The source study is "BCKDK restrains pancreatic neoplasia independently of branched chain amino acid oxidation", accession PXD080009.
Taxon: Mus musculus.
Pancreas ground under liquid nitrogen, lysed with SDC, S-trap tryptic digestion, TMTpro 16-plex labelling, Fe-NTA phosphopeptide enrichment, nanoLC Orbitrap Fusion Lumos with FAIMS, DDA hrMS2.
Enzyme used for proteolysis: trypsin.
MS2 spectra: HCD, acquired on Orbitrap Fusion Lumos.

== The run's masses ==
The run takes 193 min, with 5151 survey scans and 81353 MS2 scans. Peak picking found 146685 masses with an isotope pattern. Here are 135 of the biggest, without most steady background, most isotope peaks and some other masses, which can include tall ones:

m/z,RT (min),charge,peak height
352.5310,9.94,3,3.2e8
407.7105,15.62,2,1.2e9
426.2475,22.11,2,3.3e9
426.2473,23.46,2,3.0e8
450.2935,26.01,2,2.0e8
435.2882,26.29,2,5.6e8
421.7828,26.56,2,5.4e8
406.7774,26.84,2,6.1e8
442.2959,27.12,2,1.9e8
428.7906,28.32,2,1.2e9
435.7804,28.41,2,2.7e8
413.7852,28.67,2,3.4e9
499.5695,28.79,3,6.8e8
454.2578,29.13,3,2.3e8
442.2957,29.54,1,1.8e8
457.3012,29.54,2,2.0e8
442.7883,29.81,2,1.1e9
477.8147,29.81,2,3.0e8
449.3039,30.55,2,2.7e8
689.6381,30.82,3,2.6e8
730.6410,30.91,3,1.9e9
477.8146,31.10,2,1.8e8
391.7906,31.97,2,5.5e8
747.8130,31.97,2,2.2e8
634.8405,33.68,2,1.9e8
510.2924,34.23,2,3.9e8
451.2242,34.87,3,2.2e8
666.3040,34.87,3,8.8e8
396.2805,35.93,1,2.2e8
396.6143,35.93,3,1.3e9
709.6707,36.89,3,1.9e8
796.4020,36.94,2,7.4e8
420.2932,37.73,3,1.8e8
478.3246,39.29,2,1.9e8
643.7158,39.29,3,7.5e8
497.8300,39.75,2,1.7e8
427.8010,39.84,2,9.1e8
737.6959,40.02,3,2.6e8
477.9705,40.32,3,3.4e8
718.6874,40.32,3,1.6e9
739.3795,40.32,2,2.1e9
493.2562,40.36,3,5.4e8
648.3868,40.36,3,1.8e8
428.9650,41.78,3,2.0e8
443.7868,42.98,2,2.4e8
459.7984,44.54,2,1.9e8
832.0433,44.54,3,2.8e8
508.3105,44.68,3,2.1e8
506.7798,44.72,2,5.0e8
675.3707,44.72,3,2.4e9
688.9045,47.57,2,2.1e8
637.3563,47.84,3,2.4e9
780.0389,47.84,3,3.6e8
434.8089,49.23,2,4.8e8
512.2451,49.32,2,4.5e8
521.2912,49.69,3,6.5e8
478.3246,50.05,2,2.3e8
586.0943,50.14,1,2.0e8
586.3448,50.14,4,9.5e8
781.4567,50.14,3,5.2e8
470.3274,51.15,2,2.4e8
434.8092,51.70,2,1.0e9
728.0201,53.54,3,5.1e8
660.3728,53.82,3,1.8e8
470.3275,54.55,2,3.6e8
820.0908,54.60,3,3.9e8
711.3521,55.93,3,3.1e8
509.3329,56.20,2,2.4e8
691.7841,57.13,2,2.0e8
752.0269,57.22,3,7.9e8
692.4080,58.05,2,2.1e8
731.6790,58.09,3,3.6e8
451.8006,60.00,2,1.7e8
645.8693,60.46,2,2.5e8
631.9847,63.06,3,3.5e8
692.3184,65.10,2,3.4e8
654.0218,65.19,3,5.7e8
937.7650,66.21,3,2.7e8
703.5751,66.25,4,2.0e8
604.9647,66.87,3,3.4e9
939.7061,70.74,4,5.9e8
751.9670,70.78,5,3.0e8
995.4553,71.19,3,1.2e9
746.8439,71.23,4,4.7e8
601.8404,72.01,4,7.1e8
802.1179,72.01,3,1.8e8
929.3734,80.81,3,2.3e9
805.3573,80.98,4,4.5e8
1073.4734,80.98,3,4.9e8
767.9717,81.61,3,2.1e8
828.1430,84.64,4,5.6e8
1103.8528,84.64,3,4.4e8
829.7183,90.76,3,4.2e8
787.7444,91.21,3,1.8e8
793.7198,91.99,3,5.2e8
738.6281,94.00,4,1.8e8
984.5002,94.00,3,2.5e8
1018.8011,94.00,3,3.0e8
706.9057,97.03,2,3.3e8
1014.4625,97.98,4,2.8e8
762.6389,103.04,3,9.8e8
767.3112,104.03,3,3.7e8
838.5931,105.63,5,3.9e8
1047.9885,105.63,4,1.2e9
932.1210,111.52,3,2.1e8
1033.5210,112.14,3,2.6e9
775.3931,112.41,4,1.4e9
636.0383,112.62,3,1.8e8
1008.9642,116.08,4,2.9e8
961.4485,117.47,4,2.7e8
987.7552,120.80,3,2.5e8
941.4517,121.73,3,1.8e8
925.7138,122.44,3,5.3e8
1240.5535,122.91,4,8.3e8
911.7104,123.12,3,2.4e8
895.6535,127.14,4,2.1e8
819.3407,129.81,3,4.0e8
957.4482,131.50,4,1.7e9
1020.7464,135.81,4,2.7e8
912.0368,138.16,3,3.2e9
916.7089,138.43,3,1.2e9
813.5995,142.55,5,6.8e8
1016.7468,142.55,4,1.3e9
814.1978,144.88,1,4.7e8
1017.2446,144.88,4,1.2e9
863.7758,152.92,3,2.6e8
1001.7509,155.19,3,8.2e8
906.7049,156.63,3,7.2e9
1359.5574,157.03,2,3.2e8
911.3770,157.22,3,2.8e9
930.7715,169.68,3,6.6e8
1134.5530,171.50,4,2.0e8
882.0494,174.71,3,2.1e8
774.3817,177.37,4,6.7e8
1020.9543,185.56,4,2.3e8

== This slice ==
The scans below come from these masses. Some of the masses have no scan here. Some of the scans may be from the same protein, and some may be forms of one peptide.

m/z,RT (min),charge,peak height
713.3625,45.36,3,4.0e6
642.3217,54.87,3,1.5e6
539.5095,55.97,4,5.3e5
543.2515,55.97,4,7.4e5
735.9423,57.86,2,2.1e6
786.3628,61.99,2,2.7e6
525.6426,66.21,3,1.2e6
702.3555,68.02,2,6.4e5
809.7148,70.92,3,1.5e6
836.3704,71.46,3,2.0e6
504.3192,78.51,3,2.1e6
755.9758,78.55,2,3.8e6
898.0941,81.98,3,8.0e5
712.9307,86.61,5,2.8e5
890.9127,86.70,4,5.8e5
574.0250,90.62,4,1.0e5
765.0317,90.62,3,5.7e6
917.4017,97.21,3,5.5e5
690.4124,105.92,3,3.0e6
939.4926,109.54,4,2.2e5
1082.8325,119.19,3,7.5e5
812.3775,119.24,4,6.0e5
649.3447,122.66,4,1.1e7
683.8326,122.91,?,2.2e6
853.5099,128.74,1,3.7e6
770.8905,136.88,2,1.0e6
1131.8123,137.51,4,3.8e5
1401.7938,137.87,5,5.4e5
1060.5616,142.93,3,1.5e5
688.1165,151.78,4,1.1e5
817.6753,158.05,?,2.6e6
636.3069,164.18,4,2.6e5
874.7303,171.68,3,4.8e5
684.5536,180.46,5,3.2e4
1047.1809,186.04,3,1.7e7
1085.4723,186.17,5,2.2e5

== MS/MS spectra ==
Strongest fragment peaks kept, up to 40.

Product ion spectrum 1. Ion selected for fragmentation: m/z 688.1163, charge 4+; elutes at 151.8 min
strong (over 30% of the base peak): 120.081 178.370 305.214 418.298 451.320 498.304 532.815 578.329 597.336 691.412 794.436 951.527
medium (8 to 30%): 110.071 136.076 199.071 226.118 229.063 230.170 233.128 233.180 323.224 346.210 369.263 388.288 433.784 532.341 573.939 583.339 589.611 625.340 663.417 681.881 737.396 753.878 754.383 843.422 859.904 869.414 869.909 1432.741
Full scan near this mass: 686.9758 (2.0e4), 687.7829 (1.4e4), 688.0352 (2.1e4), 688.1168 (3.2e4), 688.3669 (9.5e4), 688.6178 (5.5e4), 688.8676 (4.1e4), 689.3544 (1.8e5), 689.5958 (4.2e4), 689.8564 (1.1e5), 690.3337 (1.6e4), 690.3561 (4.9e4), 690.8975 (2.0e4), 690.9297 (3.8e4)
ID: [+304.2071]-LC[+57.0215]LPYIPQLTDEDRLS[+79.9663]K[+304.2071] (likely, 75%) or [+304.2071]-LC[+57.0215]LPYIPQLT[+79.9663]DEDRLSK[+304.2071] (long shot, 20%)
The site of the modification is ambiguous.
Fragment assignments, assuming the first: immonium Y at 136.076 | whole tag at 305.214 | b1 at 418.298 | y1 at 451.320 | b2 at 578.329 | y8-H3PO4^2+ at 625.340 | a3 at 663.417 | y9-H3PO4^2+ at 681.881 | b3 at 691.412 | y11-H3PO4^2+ at 794.436 | y11^2+ at 843.422 | b5 at 951.527

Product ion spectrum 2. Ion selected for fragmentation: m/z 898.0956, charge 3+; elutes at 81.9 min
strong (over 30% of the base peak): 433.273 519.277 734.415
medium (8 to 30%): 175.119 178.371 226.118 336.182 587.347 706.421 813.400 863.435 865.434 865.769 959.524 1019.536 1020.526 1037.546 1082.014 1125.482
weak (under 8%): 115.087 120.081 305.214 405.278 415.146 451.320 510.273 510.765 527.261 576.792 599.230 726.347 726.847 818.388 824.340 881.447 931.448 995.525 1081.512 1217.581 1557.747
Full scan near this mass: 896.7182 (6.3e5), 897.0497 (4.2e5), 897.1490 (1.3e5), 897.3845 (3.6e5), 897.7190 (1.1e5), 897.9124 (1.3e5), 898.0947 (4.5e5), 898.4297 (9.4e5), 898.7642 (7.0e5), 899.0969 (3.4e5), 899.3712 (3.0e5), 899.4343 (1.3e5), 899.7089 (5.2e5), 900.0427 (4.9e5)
ID: [+304.2071]-QPGFPQPSPSDDPSLS[+79.9663]PRQDR (likely, 70%) or [+304.2071]-QPGFPQPSPSDDPS[+79.9663]LSPRQDR (long shot, 20%)
The site of the modification is ambiguous.
Fragment assignments, assuming the first: immonium F at 120.081 | y1 at 175.119 | int(PQ) at 226.118 | whole tag at 305.214 | y5^2+ at 336.182 | a1 at 405.278 | int(PSDD) at 415.146 | b1 at 433.273 | y9-H3PO4^2+ at 519.277 | int(PGFPQ) at 527.261 | y10-H3PO4^2+ at 576.792 | b3 at 587.347 | int(PSPSDD) at 599.230 | a4 at 706.421 | y13-H3PO4^2+ at 726.347 | y13-H3PO4^2+ 13C at 726.847 | b4 at 734.415 | y15-H3PO4^2+ at 818.388 | precursor-H3PO4^3+ at 865.434 | precursor-H3PO4^3+ 13C at 865.769 | b6 at 959.524 | y9-H3PO4 at 1037.546 | y20-H3PO4^2+ at 1081.512 | y20-H3PO4^2+ 13C at 1082.014 | b12 at 1557.747

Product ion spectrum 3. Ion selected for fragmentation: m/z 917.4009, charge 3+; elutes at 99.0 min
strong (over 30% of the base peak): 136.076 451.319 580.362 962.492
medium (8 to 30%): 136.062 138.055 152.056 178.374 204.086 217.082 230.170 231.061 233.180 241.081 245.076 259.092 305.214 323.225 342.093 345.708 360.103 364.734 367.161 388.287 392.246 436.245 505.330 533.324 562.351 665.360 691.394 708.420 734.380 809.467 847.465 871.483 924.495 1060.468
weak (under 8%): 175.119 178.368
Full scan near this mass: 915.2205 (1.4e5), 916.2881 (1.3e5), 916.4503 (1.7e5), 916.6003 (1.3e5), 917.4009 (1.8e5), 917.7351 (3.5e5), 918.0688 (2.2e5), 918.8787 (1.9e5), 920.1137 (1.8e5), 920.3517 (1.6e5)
ID: [+304.2071]-SLC[+57.0215]S[+79.9663]LDYEDDEDDTQEK[+304.2071] (near certain, 99%)
Fragment assignments: immonium Y at 136.076 | int(DT) at 217.082 | int(DD) at 231.061 | int(ED) at 245.076 | whole tag at 305.214 | int(EDD-H2O) at 342.093 | y3-H2O^2+ at 345.708 | int(EDD) at 360.103 | b1 at 392.246 | y1 at 451.319 | b2 at 505.330 | y2-H2O at 562.351 | y2 at 580.362 | b3 at 665.360 | y3-NH3 at 691.394 | y3 at 708.420 | b4-H3PO4 at 734.380 | y4 at 809.467 | b5-H3PO4 at 847.465 | y5 at 924.495 | b6-H3PO4 at 962.492 | b6 at 1060.468

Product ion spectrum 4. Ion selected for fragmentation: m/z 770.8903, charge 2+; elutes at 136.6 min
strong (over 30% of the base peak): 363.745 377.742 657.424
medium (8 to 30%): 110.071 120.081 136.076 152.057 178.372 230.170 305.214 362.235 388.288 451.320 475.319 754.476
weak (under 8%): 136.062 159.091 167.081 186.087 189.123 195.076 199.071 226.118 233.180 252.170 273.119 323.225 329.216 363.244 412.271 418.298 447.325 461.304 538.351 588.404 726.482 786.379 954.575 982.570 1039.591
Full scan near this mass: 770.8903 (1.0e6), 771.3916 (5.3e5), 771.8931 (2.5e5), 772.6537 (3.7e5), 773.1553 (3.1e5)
ID: [+304.2071]-GLLS[+79.9663]PPMGQSGL (near certain, 99%)
Fragment assignments: y2 at 189.123 | int(GQS) at 273.119 | whole tag at 305.214 | b1 at 362.235 | a2 at 447.325 | b2 at 475.319 | b3 at 588.404 | b4-H3PO4 at 657.424 | b5-H3PO4 at 754.476 | y8 at 786.379 | b7-H3PO4 at 982.570 | b8-H3PO4 at 1039.591

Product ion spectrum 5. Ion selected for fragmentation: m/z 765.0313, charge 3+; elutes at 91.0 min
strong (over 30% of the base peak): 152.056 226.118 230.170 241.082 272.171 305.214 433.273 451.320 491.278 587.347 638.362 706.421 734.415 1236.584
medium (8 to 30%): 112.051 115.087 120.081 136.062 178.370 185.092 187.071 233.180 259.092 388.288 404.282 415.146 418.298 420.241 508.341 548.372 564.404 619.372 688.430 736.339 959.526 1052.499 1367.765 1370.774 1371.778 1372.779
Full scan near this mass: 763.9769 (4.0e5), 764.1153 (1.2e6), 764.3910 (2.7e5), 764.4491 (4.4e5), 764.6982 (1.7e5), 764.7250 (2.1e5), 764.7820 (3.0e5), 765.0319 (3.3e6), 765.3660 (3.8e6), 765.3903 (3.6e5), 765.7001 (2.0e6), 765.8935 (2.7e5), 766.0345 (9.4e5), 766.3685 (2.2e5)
ID: [+304.2071]-QPGFPQPSPSDDPSLS[+79.9663]PR (very likely, 85%)
Fragment assignments: immonium F at 120.081 | int(PS) at 185.092 | int(PQ) at 226.118 | y2 at 272.171 | whole tag at 305.214 | int(PSDD) at 415.146 | b1 at 433.273 | b3 at 587.347 | y6-H3PO4 at 638.362 | a4 at 706.421 | b4 at 734.415 | y6 at 736.339 | b6 at 959.526 | y10-H3PO4 at 1052.499 | y12-H3PO4 at 1236.584

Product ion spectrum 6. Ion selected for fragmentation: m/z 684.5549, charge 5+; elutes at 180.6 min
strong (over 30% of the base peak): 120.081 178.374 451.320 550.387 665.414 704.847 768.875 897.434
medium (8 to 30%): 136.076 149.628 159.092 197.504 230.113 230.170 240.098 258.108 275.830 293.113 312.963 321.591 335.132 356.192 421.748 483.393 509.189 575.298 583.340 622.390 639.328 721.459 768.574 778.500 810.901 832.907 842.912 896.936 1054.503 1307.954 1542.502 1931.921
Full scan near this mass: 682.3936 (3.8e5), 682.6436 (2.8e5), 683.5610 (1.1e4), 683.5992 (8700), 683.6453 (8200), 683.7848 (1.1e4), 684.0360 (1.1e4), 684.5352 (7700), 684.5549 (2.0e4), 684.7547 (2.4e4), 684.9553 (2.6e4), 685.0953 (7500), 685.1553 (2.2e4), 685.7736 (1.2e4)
ID: [+304.2071]-EMAEIRDQMQQQLSDYEQLLDVK[+304.2071] (near certain, 99%)
Fragment assignments: immonium Y at 136.076 | int(EQ-CO) at 230.113 | int(EQ-H2O) at 240.098 | int(EQ) at 258.108 | int(YE) at 293.113 | y1 at 451.320 | y2 at 550.387 | b7^2+ at 575.298 | b8^2+ at 639.328 | y3 at 665.414 | b9^2+ at 704.847 | b10^2+ at 768.875 | y4 at 778.500 | b11^2+ at 832.907 | b12^2+ at 896.936 | b12^2+ 13C at 897.434 | b15^2+ at 1054.503

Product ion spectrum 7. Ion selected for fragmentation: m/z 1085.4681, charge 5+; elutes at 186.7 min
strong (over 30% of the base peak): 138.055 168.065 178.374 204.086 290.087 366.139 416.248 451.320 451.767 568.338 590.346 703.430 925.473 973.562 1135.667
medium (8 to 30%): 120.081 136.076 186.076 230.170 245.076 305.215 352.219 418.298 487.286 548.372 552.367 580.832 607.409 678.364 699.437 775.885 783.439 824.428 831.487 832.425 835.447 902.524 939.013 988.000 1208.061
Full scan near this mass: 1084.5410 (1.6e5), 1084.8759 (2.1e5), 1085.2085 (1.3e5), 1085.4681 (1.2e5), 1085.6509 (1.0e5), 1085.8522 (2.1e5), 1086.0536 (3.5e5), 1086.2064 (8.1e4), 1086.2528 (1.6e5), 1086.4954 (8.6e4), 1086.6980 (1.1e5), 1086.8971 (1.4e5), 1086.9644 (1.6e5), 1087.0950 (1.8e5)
ID: no confident match

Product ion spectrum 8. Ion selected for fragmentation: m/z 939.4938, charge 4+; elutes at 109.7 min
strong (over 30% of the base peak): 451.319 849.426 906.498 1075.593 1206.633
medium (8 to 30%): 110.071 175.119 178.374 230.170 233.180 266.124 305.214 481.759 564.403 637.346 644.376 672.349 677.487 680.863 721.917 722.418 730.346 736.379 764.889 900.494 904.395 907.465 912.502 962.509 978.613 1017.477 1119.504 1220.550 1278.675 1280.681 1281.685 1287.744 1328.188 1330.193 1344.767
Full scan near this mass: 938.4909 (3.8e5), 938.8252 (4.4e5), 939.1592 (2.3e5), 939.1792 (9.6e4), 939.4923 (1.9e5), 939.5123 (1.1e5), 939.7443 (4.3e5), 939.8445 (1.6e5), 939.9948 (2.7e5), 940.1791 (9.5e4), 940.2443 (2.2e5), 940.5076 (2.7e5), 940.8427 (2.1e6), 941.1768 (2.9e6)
ID: [+304.2071]-SSK[+304.2071]DLLGK[+304.2071]PPQLY[+79.9663]DTPYEPSEGGQR (long shot, 20%) or [+304.2071]-S[+79.9663]SK[+304.2071]DLLGK[+304.2071]PPQLYDTPYEPSEGGQR (long shot, 20%) or [+304.2071]-SS[+79.9663]K[+304.2071]DLLGK[+304.2071]PPQLYDTPYEPSEGGQR (long shot, 20%)
The site of the modification is ambiguous.
Fragment assignments, assuming the first: y1 at 175.119 | whole tag at 305.214 | y7 at 730.346 | y10 at 1119.504 | y11 at 1220.550

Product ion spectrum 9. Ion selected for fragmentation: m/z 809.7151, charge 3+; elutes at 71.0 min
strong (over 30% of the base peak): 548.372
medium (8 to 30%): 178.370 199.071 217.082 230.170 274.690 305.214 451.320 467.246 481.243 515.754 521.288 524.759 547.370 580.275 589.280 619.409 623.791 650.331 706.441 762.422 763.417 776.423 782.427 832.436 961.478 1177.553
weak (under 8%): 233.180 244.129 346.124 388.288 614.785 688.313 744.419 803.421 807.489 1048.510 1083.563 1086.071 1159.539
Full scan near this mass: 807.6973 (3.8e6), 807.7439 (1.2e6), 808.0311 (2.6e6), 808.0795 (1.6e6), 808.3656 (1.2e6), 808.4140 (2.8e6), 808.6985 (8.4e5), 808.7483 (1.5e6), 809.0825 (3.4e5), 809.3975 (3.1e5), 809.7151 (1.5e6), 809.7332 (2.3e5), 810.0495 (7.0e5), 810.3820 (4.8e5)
ID: [+304.2071]-SEEIS[+79.9663]ESESEETSAPK[+304.2071] (very likely, 95%)
Fragment assignments: int(ES-H2O) at 199.071 | int(ES) at 217.082 | y2^2+ at 274.690 | whole tag at 305.214 | int(ESE) at 346.124 | y1 at 451.320 | b2 at 521.288 | y2 at 548.372 | y3 at 619.409 | b3 at 650.331 | y4 at 706.441 | b4 at 763.417 | y5 at 807.489 | b5-H3PO4 at 832.436 | b6-H3PO4 at 961.478 | b7-H3PO4 at 1048.510 | b8-H3PO4 at 1177.553

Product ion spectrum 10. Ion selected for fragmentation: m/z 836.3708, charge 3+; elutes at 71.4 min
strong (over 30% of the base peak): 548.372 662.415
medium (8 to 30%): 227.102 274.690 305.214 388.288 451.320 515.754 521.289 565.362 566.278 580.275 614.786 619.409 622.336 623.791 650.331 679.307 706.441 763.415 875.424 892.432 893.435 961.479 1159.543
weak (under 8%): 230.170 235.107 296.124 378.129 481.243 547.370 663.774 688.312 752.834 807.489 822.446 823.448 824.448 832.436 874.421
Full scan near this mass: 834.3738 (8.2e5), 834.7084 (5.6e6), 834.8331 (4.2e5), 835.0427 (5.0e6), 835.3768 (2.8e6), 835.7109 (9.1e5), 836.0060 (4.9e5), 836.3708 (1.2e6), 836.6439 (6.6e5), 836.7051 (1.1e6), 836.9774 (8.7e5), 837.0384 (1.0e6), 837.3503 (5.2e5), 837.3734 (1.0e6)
Compared with scan 9, the neutral mass is about 79.97 Da heavier. Recurring here: scan 9's b3, b4, y1, y2, y2^2+, y3, y4 and y5.
ID: [+304.2071]-SEEIS[+79.9663]ESES[+79.9663]EETSAPK[+304.2071] (toss-up, 50%) or [+304.2071]-SEEIS[+79.9663]ES[+79.9663]ESEETSAPK[+304.2071] (toss-up, 45%)
The site of the modification is ambiguous.
Fragment assignments, assuming the first: y2^2+ at 274.690 | whole tag at 305.214 | y1 at 451.320 | b2 at 521.289 | y2 at 548.372 | y3 at 619.409 | a3 at 622.336 | b3 at 650.331 | y4 at 706.441 | b4 at 763.415 | y5 at 807.489 | b5-H3PO4 at 832.436 | b6-H3PO4 at 961.479

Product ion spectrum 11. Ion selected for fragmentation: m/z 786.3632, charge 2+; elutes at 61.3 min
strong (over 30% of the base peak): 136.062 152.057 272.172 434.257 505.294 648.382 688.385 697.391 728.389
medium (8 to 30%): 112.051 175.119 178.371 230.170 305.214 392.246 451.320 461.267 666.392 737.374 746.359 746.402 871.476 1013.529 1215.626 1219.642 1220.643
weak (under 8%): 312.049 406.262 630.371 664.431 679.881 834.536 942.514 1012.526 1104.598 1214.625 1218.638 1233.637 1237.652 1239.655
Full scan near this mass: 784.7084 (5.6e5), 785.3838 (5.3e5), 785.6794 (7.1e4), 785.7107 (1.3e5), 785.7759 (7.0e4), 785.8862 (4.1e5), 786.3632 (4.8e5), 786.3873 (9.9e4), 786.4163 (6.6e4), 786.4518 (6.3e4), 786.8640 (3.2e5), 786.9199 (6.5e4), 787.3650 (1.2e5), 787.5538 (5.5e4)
ID: [+304.2071]-EAPGS[+79.9663]PPLS[+79.9663]PR (near certain, 99%)
Fragment assignments: y1 at 175.119 | y2 at 272.172 | whole tag at 305.214 | a1 at 406.262 | b1 at 434.257 | b2 at 505.294 | y6-H3PO4 at 648.382 | b5-H3PO4 at 728.389 | precursor-H3PO4^2+ at 737.374 | y6 at 746.359

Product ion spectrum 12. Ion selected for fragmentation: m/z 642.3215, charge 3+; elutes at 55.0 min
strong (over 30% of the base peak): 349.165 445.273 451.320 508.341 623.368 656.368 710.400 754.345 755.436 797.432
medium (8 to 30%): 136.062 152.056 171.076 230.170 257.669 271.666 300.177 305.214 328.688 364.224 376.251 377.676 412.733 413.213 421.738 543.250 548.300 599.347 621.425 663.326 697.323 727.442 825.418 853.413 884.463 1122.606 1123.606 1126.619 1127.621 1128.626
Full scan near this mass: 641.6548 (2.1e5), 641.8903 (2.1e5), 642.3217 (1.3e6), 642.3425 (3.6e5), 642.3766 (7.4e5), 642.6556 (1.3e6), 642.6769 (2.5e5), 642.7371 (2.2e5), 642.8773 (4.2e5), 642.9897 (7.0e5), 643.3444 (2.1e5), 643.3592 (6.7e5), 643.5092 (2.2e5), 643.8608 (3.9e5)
ID: [+304.2071]-AS[+79.9663]PGGVSTSSSDGK[+304.2071] (near certain, 99%)
Fragment assignments: whole tag at 305.214 | b1 at 376.251 | b2-H3PO4 at 445.273 | y1 at 451.320 | y2 at 508.341 | b2 at 543.250 | b4-H3PO4 at 599.347 | y3 at 623.368 | b5-H3PO4 at 656.368 | b4 at 697.323 | y4 at 710.400 | b5 at 754.345 | b6-H3PO4 at 755.436 | y5 at 797.432 | a6 at 825.418 | b6 at 853.413 | y6 at 884.463

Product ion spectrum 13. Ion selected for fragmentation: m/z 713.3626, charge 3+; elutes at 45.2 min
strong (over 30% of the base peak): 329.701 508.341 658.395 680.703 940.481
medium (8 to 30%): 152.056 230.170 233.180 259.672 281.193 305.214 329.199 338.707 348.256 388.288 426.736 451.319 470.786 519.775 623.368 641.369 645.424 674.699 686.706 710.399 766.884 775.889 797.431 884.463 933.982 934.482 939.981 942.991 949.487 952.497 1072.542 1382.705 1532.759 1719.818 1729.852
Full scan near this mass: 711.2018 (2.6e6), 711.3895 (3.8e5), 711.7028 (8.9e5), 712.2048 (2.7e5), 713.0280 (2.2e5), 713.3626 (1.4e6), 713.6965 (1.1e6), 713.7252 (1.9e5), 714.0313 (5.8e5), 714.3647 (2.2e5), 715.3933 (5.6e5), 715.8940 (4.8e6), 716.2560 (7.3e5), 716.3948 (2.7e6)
Relative to scan 12, the neutral mass is about 213.12 Da heavier. Shared peaks include that scan's y1, y2, y3, y4, y5 and y6.
ID: [+304.2071]-GRAS[+79.9663]PGGVSTSSSDGK[+304.2071] (near certain, 99%)
Fragment assignments: b2^2+ at 259.672 | whole tag at 305.214 | b4-H3PO4^2+ at 329.701 | y1 at 451.319 | y2 at 508.341 | y3 at 623.368 | b4-H3PO4 at 658.395 | precursor-H3PO4^3+ at 680.703 | y4 at 710.399 | b14-H3PO4^2+ at 766.884 | y5 at 797.431 | y6 at 884.463 | y8 at 1072.542 | y12 at 1382.705 | b14-H3PO4 at 1532.759

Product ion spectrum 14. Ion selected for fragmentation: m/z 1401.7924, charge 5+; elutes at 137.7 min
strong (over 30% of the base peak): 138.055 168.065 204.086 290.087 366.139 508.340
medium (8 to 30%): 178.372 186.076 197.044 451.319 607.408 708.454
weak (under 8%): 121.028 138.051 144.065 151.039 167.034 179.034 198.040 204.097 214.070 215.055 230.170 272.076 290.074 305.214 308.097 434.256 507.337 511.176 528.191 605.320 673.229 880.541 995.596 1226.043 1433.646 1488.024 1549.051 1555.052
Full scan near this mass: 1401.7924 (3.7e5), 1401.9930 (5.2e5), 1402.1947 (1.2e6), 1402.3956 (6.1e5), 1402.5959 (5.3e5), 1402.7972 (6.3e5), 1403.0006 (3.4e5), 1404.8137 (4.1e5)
ID: unidentified

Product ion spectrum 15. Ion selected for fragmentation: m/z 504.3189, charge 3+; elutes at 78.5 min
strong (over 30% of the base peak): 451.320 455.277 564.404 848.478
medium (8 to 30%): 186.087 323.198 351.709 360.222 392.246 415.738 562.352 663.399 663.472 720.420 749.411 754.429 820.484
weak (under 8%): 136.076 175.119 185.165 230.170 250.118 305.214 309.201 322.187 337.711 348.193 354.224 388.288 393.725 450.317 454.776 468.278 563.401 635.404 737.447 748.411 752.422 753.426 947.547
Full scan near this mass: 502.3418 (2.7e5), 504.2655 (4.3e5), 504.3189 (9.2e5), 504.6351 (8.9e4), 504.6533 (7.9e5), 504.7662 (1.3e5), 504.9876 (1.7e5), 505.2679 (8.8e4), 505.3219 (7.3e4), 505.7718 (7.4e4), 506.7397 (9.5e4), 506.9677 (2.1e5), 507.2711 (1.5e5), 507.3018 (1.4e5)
ID: [+304.2071]-SLGTGQVIK[+304.2071] (near certain, 99%)
Fragment assignments: int(GQ) at 186.087 | whole tag at 305.214 | b1 at 392.246 | y1 at 451.320 | b3 at 562.352 | y2 at 564.404 | a4 at 635.404 | b4 at 663.399 | y3 at 663.472 | b5 at 720.420 | a6 at 820.484 | b6 at 848.478 | b7 at 947.547

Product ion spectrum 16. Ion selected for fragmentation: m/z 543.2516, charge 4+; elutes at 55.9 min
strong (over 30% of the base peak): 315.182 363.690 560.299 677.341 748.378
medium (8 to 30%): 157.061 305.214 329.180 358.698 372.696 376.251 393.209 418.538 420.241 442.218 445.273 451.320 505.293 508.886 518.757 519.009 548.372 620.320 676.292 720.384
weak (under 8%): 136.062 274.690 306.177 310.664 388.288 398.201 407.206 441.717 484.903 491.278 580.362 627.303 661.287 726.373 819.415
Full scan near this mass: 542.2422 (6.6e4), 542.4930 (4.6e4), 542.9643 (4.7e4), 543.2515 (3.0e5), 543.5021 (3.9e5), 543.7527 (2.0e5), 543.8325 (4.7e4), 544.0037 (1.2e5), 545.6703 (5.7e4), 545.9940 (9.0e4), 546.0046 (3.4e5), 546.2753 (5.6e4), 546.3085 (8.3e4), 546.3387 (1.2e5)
ID: [+304.2071]-DEQAASDPM[+15.9949]DQETAVSR (very likely, 90%)
Fragment assignments: whole tag at 305.214 | b1 at 420.241 | y12^2+ at 676.292 | b3 at 677.341 | a4 at 720.384 | b4 at 748.378 | b5 at 819.415

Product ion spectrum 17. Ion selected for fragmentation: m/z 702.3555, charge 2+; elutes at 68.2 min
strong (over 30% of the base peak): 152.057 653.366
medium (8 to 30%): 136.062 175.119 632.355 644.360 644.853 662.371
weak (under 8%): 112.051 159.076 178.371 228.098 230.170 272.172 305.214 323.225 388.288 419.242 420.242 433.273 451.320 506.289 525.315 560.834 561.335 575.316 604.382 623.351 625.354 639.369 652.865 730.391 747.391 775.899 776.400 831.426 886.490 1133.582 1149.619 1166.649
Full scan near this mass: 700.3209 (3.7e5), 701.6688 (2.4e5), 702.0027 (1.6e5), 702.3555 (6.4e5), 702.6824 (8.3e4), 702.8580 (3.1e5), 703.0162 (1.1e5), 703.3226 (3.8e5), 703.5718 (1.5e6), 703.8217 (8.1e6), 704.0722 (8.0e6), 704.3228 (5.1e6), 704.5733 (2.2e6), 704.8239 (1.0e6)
ID: [+304.2071]-DRS[+79.9663]LEIMR (toss-up, 60%)
Fragment assignments: y1 at 175.119 | whole tag at 305.214 | y3 at 419.242 | b1 at 420.242 | precursor-H3PO4^2+ at 653.366 | y6-H3PO4 at 730.391 | y7-H3PO4 at 886.490

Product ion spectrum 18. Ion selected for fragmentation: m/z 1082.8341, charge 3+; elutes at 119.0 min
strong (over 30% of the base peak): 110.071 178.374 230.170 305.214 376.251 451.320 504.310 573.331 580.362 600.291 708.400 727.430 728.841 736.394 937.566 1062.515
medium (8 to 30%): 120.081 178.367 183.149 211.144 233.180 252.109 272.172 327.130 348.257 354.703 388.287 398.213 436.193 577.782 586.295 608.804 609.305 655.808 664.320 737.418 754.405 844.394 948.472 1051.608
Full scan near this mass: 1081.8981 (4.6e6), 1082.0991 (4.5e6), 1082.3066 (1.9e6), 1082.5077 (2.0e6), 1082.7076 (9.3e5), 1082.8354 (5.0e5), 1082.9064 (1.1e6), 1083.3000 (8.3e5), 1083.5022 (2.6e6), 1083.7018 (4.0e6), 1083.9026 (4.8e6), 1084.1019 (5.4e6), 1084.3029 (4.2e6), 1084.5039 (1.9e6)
ID: [+304.2071]-AQS[+79.9663]YPDNHQEFTDYDNPIFEK[+304.2071] (near certain, 99%)
Fragment assignments: immonium H at 110.071 | immonium F at 120.081 | int(PI-CO) at 183.149 | int(PI) at 211.144 | int(NH) at 252.109 | whole tag at 305.214 | int(PDN) at 327.130 | a1 at 348.257 | b1 at 376.251 | y1 at 451.320 | b2 at 504.310 | b3-H3PO4 at 573.331 | y2 at 580.362 | b8-H3PO4^2+ at 600.291 | b9-H3PO4^2+ at 664.320 | y3 at 727.430 | b10-H3PO4^2+ at 728.841 | b4-H3PO4 at 736.394 | y5 at 937.566 | b6-H3PO4 at 948.472 | y6 at 1051.608 | b7-H3PO4 at 1062.515

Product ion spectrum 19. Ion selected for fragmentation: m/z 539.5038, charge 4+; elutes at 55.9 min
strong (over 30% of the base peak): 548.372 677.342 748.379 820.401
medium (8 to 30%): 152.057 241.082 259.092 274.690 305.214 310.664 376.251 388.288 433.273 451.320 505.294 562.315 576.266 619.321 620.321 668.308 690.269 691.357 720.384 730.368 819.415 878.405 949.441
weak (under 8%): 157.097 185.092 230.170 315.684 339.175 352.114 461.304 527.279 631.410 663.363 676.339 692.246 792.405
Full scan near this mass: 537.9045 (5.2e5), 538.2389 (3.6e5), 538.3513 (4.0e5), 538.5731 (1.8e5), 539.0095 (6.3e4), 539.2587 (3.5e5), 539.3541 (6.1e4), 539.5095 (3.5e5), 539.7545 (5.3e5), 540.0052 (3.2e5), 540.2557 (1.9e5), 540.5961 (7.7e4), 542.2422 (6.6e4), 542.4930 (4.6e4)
ID: [+304.2071]-DEQAASDPMDQETAVSR isolated at M+1 (long shot, 30%)
Fragment assignments: whole tag at 305.214 | y12^2+ at 668.308 | b3 at 677.342 | a4 at 720.384 | b4-H2O at 730.368 | b4 at 748.379 | b5 at 819.415

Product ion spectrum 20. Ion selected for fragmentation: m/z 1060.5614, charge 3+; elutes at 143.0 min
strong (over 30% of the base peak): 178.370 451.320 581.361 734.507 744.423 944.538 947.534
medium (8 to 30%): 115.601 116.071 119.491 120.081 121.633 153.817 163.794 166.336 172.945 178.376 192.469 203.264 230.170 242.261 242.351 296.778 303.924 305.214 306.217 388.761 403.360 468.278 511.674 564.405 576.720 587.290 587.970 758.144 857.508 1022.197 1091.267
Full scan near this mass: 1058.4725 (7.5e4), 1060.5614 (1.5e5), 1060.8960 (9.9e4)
ID: unidentified

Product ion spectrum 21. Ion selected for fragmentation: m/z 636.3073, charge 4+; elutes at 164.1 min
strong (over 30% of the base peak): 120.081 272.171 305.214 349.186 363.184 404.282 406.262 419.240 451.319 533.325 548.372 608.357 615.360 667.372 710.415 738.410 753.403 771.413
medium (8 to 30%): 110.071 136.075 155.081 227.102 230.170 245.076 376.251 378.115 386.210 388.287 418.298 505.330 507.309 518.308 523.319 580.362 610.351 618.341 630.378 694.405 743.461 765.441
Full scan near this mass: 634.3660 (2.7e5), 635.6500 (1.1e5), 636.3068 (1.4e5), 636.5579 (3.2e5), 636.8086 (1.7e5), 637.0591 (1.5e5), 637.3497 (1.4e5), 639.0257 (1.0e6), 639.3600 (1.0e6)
ID: [+304.2071]-TFGGAPGFSLGS[+79.9663]PLSS[+79.9663]PVFPR (toss-up, 50%) or [+304.2071]-TFGGAPGFS[+79.9663]LGSPLSS[+79.9663]PVFPR (long shot, 25%) or [+304.2071]-TFGGAPGFSLGS[+79.9663]PLS[+79.9663]SPVFPR (long shot, 10%)
The site of the modification is ambiguous.
Fragment assignments, assuming the first: immonium F at 120.081 | y2 at 272.171 | whole tag at 305.214 | y7-H3PO4^2+ at 386.210 | b1 at 406.262 | y3 at 419.240 | y4 at 518.308 | b3 at 610.351 | y5 at 615.360 | b4 at 667.372 | a5 at 710.415 | b5 at 738.410 | y7-H3PO4 at 771.413

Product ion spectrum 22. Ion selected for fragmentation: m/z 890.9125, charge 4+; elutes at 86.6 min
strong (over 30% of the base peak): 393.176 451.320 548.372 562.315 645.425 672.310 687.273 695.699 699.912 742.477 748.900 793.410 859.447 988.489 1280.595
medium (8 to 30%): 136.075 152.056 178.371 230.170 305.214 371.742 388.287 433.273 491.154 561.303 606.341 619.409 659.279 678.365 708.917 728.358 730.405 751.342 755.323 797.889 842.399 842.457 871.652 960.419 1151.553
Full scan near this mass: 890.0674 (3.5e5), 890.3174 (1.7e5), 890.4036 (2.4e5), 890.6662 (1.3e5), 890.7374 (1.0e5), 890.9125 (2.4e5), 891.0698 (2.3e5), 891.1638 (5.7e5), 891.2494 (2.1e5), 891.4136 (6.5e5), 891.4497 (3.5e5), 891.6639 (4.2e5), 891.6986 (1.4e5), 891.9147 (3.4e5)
ID: [+304.2071]-QEPAEEYEPPES[+79.9663]PVPPARS[+79.9663]PS[+79.9663]PPPK[+304.2071] (very likely, 90%)
Fragment assignments: immonium Y at 136.075 | whole tag at 305.214 | y4^2+ at 371.742 | b1 at 433.273 | y1 at 451.320 | int(PPES[+79.9663]) at 491.154 | y2 at 548.372 | b2 at 562.315 | y3 at 645.425 | int(PPES[+79.9663]PV) at 687.273 | b4 at 730.405 | y4 at 742.477 | y11-H3PO4^2+ at 748.900 | y11^2+ at 797.889 | b5 at 859.447 | b6 at 988.489 | b7 at 1151.553 | b8 at 1280.595

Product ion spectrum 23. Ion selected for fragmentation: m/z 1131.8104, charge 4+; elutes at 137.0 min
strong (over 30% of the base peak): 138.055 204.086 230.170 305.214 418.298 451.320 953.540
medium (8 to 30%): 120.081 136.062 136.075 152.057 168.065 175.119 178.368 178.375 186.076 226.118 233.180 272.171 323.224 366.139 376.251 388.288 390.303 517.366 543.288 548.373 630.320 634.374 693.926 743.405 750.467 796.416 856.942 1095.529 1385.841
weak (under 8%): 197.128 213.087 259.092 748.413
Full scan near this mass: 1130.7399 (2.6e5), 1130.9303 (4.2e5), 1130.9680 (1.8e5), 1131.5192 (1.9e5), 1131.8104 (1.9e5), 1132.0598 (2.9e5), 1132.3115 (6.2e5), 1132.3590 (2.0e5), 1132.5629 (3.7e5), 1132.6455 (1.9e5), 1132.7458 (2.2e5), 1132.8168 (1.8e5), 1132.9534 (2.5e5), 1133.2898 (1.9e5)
ID: [+304.2071]-ISENYS[+79.9663]DK[+304.2071]S[+79.9663]DVENADESSSSILK[+304.2071]PLISPAAER (long shot, 10%) or [+304.2071]-ISENYS[+79.9663]DK[+304.2071]SDVENADESSSS[+79.9663]ILK[+304.2071]PLISPAAER (long shot, 10%) or [+304.2071]-ISENYS[+79.9663]DK[+304.2071]SDVENADESSS[+79.9663]SILK[+304.2071]PLISPAAER (long shot, 10%) or [+304.2071]-ISENYS[+79.9663]DK[+304.2071]SDVENADES[+79.9663]SSSILK[+304.2071]PLISPAAER (long shot, 10%)
The site of the modification is ambiguous.
Fragment assignments, assuming the first: immonium Y at 136.075 | y1 at 175.119 | whole tag at 305.214 | a1 at 390.303 | b1 at 418.298 | y5 at 543.288 | y6 at 630.320 | b3 at 634.374 | y7 at 743.405 | b4 at 748.413 | y9 at 953.540 | b7-H3PO4 at 1095.529 | y10 at 1385.841

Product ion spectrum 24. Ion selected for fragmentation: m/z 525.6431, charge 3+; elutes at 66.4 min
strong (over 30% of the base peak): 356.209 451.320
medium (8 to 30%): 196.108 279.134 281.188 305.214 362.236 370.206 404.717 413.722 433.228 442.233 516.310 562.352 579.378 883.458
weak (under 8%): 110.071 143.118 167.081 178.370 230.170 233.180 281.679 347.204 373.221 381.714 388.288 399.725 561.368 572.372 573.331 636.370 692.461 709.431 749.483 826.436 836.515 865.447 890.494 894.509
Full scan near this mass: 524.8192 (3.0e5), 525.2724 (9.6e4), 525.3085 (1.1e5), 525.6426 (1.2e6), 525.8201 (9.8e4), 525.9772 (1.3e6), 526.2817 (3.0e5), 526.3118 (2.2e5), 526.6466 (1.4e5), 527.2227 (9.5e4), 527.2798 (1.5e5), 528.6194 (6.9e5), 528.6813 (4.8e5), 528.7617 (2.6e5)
ID: [+304.2071]-GPGGS[-18.0106]PSGLQK[+304.2071] (very likely, 85%)
Fragment assignments: y2-NH3^2+ at 281.679 | whole tag at 305.214 | b1 at 362.236 | y1 at 451.320 | b3 at 516.310 | y2-H2O at 561.368 | y2-NH3 at 562.352 | b4 at 573.331 | y2 at 579.378 | y3 at 692.461 | y4 at 749.483 | b7 at 826.436 | y5 at 836.515 | b8-H2O at 865.447 | b8 at 883.458

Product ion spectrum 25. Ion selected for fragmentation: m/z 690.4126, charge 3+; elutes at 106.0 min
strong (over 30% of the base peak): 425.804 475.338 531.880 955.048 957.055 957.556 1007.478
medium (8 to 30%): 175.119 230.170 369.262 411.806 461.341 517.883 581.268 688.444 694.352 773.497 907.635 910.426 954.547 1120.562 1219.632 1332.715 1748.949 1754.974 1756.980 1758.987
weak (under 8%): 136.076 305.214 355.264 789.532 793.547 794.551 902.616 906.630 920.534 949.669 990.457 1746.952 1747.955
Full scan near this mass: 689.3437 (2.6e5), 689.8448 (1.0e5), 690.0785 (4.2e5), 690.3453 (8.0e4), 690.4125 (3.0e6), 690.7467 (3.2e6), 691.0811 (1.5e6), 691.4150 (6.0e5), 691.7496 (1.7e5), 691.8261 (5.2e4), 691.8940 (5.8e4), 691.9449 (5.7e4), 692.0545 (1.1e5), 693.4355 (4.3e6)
ID: [+304.2071]-K[+304.2071]LVIPSELGYGER (near certain, 99%)
Fragment assignments: immonium Y at 136.076 | y1 at 175.119 | whole tag at 305.214 | b1^2+ at 369.262 | b2^2+ at 425.804 | b3^2+ at 475.338 | b4^2+ at 531.880 | y5 at 581.268 | b7^2+ at 688.444 | y6 at 694.352 | b9^2+ at 773.497 | y8 at 910.426 | b3 at 949.669 | y9-NH3 at 990.457 | y9 at 1007.478 | y10 at 1120.562 | y11 at 1219.632 | y12 at 1332.715

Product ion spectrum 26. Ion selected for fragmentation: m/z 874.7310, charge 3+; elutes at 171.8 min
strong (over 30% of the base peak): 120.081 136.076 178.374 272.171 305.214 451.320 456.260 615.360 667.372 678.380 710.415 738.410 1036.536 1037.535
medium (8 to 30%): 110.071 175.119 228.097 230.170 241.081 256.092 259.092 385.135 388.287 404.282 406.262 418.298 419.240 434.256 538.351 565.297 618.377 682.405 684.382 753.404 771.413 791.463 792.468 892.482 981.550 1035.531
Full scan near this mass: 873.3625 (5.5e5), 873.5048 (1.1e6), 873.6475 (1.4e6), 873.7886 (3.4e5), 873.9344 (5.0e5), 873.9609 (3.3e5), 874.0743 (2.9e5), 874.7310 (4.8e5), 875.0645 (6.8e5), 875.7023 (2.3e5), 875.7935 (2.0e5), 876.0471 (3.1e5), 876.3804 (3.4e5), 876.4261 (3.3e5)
ID: [+304.2071]-TFGGAPGFS[+79.9663]LGS[+79.9663]PLSS[+79.9663]PVFPR (very likely, 95%)
Fragment assignments: immonium F at 120.081 | y1 at 175.119 | y2 at 272.171 | whole tag at 305.214 | b1 at 406.262 | y3 at 419.240 | y5 at 615.360 | b4 at 667.372 | y6-H3PO4 at 684.382 | a5 at 710.415 | b5 at 738.410 | y7-H3PO4 at 771.413 | b7 at 892.482 | y9-H3PO4 at 981.550

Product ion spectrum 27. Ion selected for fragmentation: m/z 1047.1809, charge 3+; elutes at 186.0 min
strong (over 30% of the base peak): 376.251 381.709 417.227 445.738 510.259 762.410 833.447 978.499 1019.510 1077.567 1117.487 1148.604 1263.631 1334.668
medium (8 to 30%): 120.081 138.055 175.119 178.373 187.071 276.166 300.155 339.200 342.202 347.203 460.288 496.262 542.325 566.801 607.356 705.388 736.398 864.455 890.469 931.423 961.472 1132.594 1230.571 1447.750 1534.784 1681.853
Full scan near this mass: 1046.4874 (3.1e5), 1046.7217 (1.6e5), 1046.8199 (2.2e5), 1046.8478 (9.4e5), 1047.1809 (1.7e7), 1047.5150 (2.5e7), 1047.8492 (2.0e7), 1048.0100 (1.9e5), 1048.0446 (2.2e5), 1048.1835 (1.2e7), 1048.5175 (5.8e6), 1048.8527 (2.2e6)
ID: [+304.2071]-APS[+79.9663]YGAGELLDFSLADAVNQEFLATR (near certain, 99%)
Fragment assignments: immonium F at 120.081 | y1 at 175.119 | int(GE) at 187.071 | y2 at 276.166 | int(GEL) at 300.155 | int(LLD) at 342.202 | y3 at 347.203 | b1 at 376.251 | y4 at 460.288 | b3-H3PO4 at 542.325 | y5 at 607.356 | b4-H3PO4 at 705.388 | y6 at 736.398 | b5-H3PO4 at 762.410 | b6-H3PO4 at 833.447 | y7 at 864.455 | b7-H3PO4 at 890.469 | b6 at 931.423 | y8-NH3 at 961.472 | y8 at 978.499 | b8-H3PO4 at 1019.510 | y9 at 1077.567 | b8 at 1117.487 | b9-H3PO4 at 1132.594 | y10 at 1148.604 | b9 at 1230.571 | y11 at 1263.631 | y12 at 1334.668 | y13 at 1447.750 | y14 at 1534.784 | y15 at 1681.853

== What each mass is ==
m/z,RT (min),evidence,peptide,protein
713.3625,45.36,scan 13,[+304.2071]-GRAS[+79.9663]PGGVSTSSSDGK[+304.2071],Atn1
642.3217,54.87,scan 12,[+304.2071]-AS[+79.9663]PGGVSTSSSDGK[+304.2071],Atn1
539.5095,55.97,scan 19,[+304.2071]-DEQAASDPMDQETAVSR isolated at M+1 (only a guess),"a variant or close relative of Mon2, if the peptide is right"
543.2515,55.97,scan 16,[+304.2071]-DEQAASDPM[+15.9949]DQETAVSR,a variant or close relative of Mon2
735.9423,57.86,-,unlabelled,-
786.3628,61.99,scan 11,[+304.2071]-EAPGS[+79.9663]PPLS[+79.9663]PR,Bcl9l
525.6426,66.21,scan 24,[+304.2071]-GPGGS[-18.0106]PSGLQK[+304.2071],Ppp1r14a
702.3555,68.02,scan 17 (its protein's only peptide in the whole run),[+304.2071]-DRS[+79.9663]LEIMR (uncertain),"Spp2, if the peptide is right (rests on one peptide)"
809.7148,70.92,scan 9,[+304.2071]-SEEIS[+79.9663]ESESEETSAPK[+304.2071],Atn1
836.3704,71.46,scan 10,[+304.2071]-SEEIS[+79.9663]ESES[+79.9663]EETSAPK[+304.2071] (site uncertain),Atn1
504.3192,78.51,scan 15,[+304.2071]-SLGTGQVIK[+304.2071],Fkbp2
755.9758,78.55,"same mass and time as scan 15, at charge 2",[+304.2071]-SLGTGQVIK[+304.2071],Fkbp2
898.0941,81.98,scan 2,[+304.2071]-QPGFPQPSPSDDPSLS[+79.9663]PRQDR (site uncertain),Ppp1r14a
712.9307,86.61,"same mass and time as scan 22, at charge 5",[+304.2071]-QEPAEEYEPPES[+79.9663]PVPPARS[+79.9663]PS[+79.9663]PPPK[+304.2071],Atn1
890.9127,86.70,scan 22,[+304.2071]-QEPAEEYEPPES[+79.9663]PVPPARS[+79.9663]PS[+79.9663]PPPK[+304.2071],Atn1
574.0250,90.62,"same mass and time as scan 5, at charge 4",[+304.2071]-QPGFPQPSPSDDPSLS[+79.9663]PR,Ppp1r14a
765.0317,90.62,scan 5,[+304.2071]-QPGFPQPSPSDDPSLS[+79.9663]PR,Ppp1r14a
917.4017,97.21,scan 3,[+304.2071]-SLC[+57.0215]S[+79.9663]LDYEDDEDDTQEK[+304.2071],Fam53a
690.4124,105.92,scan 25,[+304.2071]-K[+304.2071]LVIPSELGYGER,Fkbp2
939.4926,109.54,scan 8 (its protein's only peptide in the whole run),[+304.2071]-SSK[+304.2071]DLLGK[+304.2071]PPQLY[+79.9663]DTPYEPSEGGQR (only a guess),"She, if the peptide is right (rests on one peptide)"
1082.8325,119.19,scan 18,[+304.2071]-AQS[+79.9663]YPDNHQEFTDYDNPIFEK[+304.2071],Map3k2
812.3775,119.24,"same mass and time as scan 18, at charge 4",[+304.2071]-AQS[+79.9663]YPDNHQEFTDYDNPIFEK[+304.2071],Map3k2
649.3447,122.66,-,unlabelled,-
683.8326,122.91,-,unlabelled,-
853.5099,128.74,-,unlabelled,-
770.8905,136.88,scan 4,[+304.2071]-GLLS[+79.9663]PPMGQSGL,Bcl9l
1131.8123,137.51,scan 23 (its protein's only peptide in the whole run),[+304.2071]-ISENYS[+79.9663]DK[+304.2071]S[+79.9663]DVENADESSSSILK[+304.2071]PLISPAAER (only a guess),"Slc4a4, if the peptide is right (rests on one peptide)"
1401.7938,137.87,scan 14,unlabelled,-
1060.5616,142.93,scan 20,unlabelled,-
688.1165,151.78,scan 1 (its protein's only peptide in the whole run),[+304.2071]-LC[+57.0215]LPYIPQLTDEDRLS[+79.9663]K[+304.2071] (site uncertain),Efr3b (rests on one peptide)
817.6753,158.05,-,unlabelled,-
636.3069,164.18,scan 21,[+304.2071]-TFGGAPGFSLGS[+79.9663]PLSS[+79.9663]PVFPR (site uncertain),Des
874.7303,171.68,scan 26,[+304.2071]-TFGGAPGFS[+79.9663]LGS[+79.9663]PLSS[+79.9663]PVFPR,Des
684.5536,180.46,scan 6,[+304.2071]-EMAEIRDQMQQQLSDYEQLLDVK[+304.2071],Lmnb1
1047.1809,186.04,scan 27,[+304.2071]-APS[+79.9663]YGAGELLDFSLADAVNQEFLATR,Des
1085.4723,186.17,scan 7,unlabelled,-

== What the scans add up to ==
- Scans 2, 5 and 24: 3 peptides of Protein phosphatase 1 regulatory subunit 14A (Ppp1r14a, Q91VC7). These scans cover residues 22-32 and 121-141 of its 147 residues.
- Scans 4 and 11: 2 peptides of B-cell CLL/lymphoma 9-like protein (Bcl9l, Q67FY2). These scans cover residues 17-27 and 744-755 of its 1494 residues.
- Scans 9, 10, 12, 13 and 22: 4 peptides of Atrophin-1 (Atn1, O35126). These scans cover residues 31-46, 73-88 and 713-737 of its 1175 residues.
- Scans 15 and 25: 2 peptides of Peptidyl-prolyl cis-trans isomerase FKBP2 (Fkbp2, P45878). These scans cover residues 77-85 and 101-113 of its 140 residues.
- Scans 21, 26 and 27: 2 peptides of Desmin (Des, P31001). These scans cover residues 17-37 and 79-104 of its 469 residues.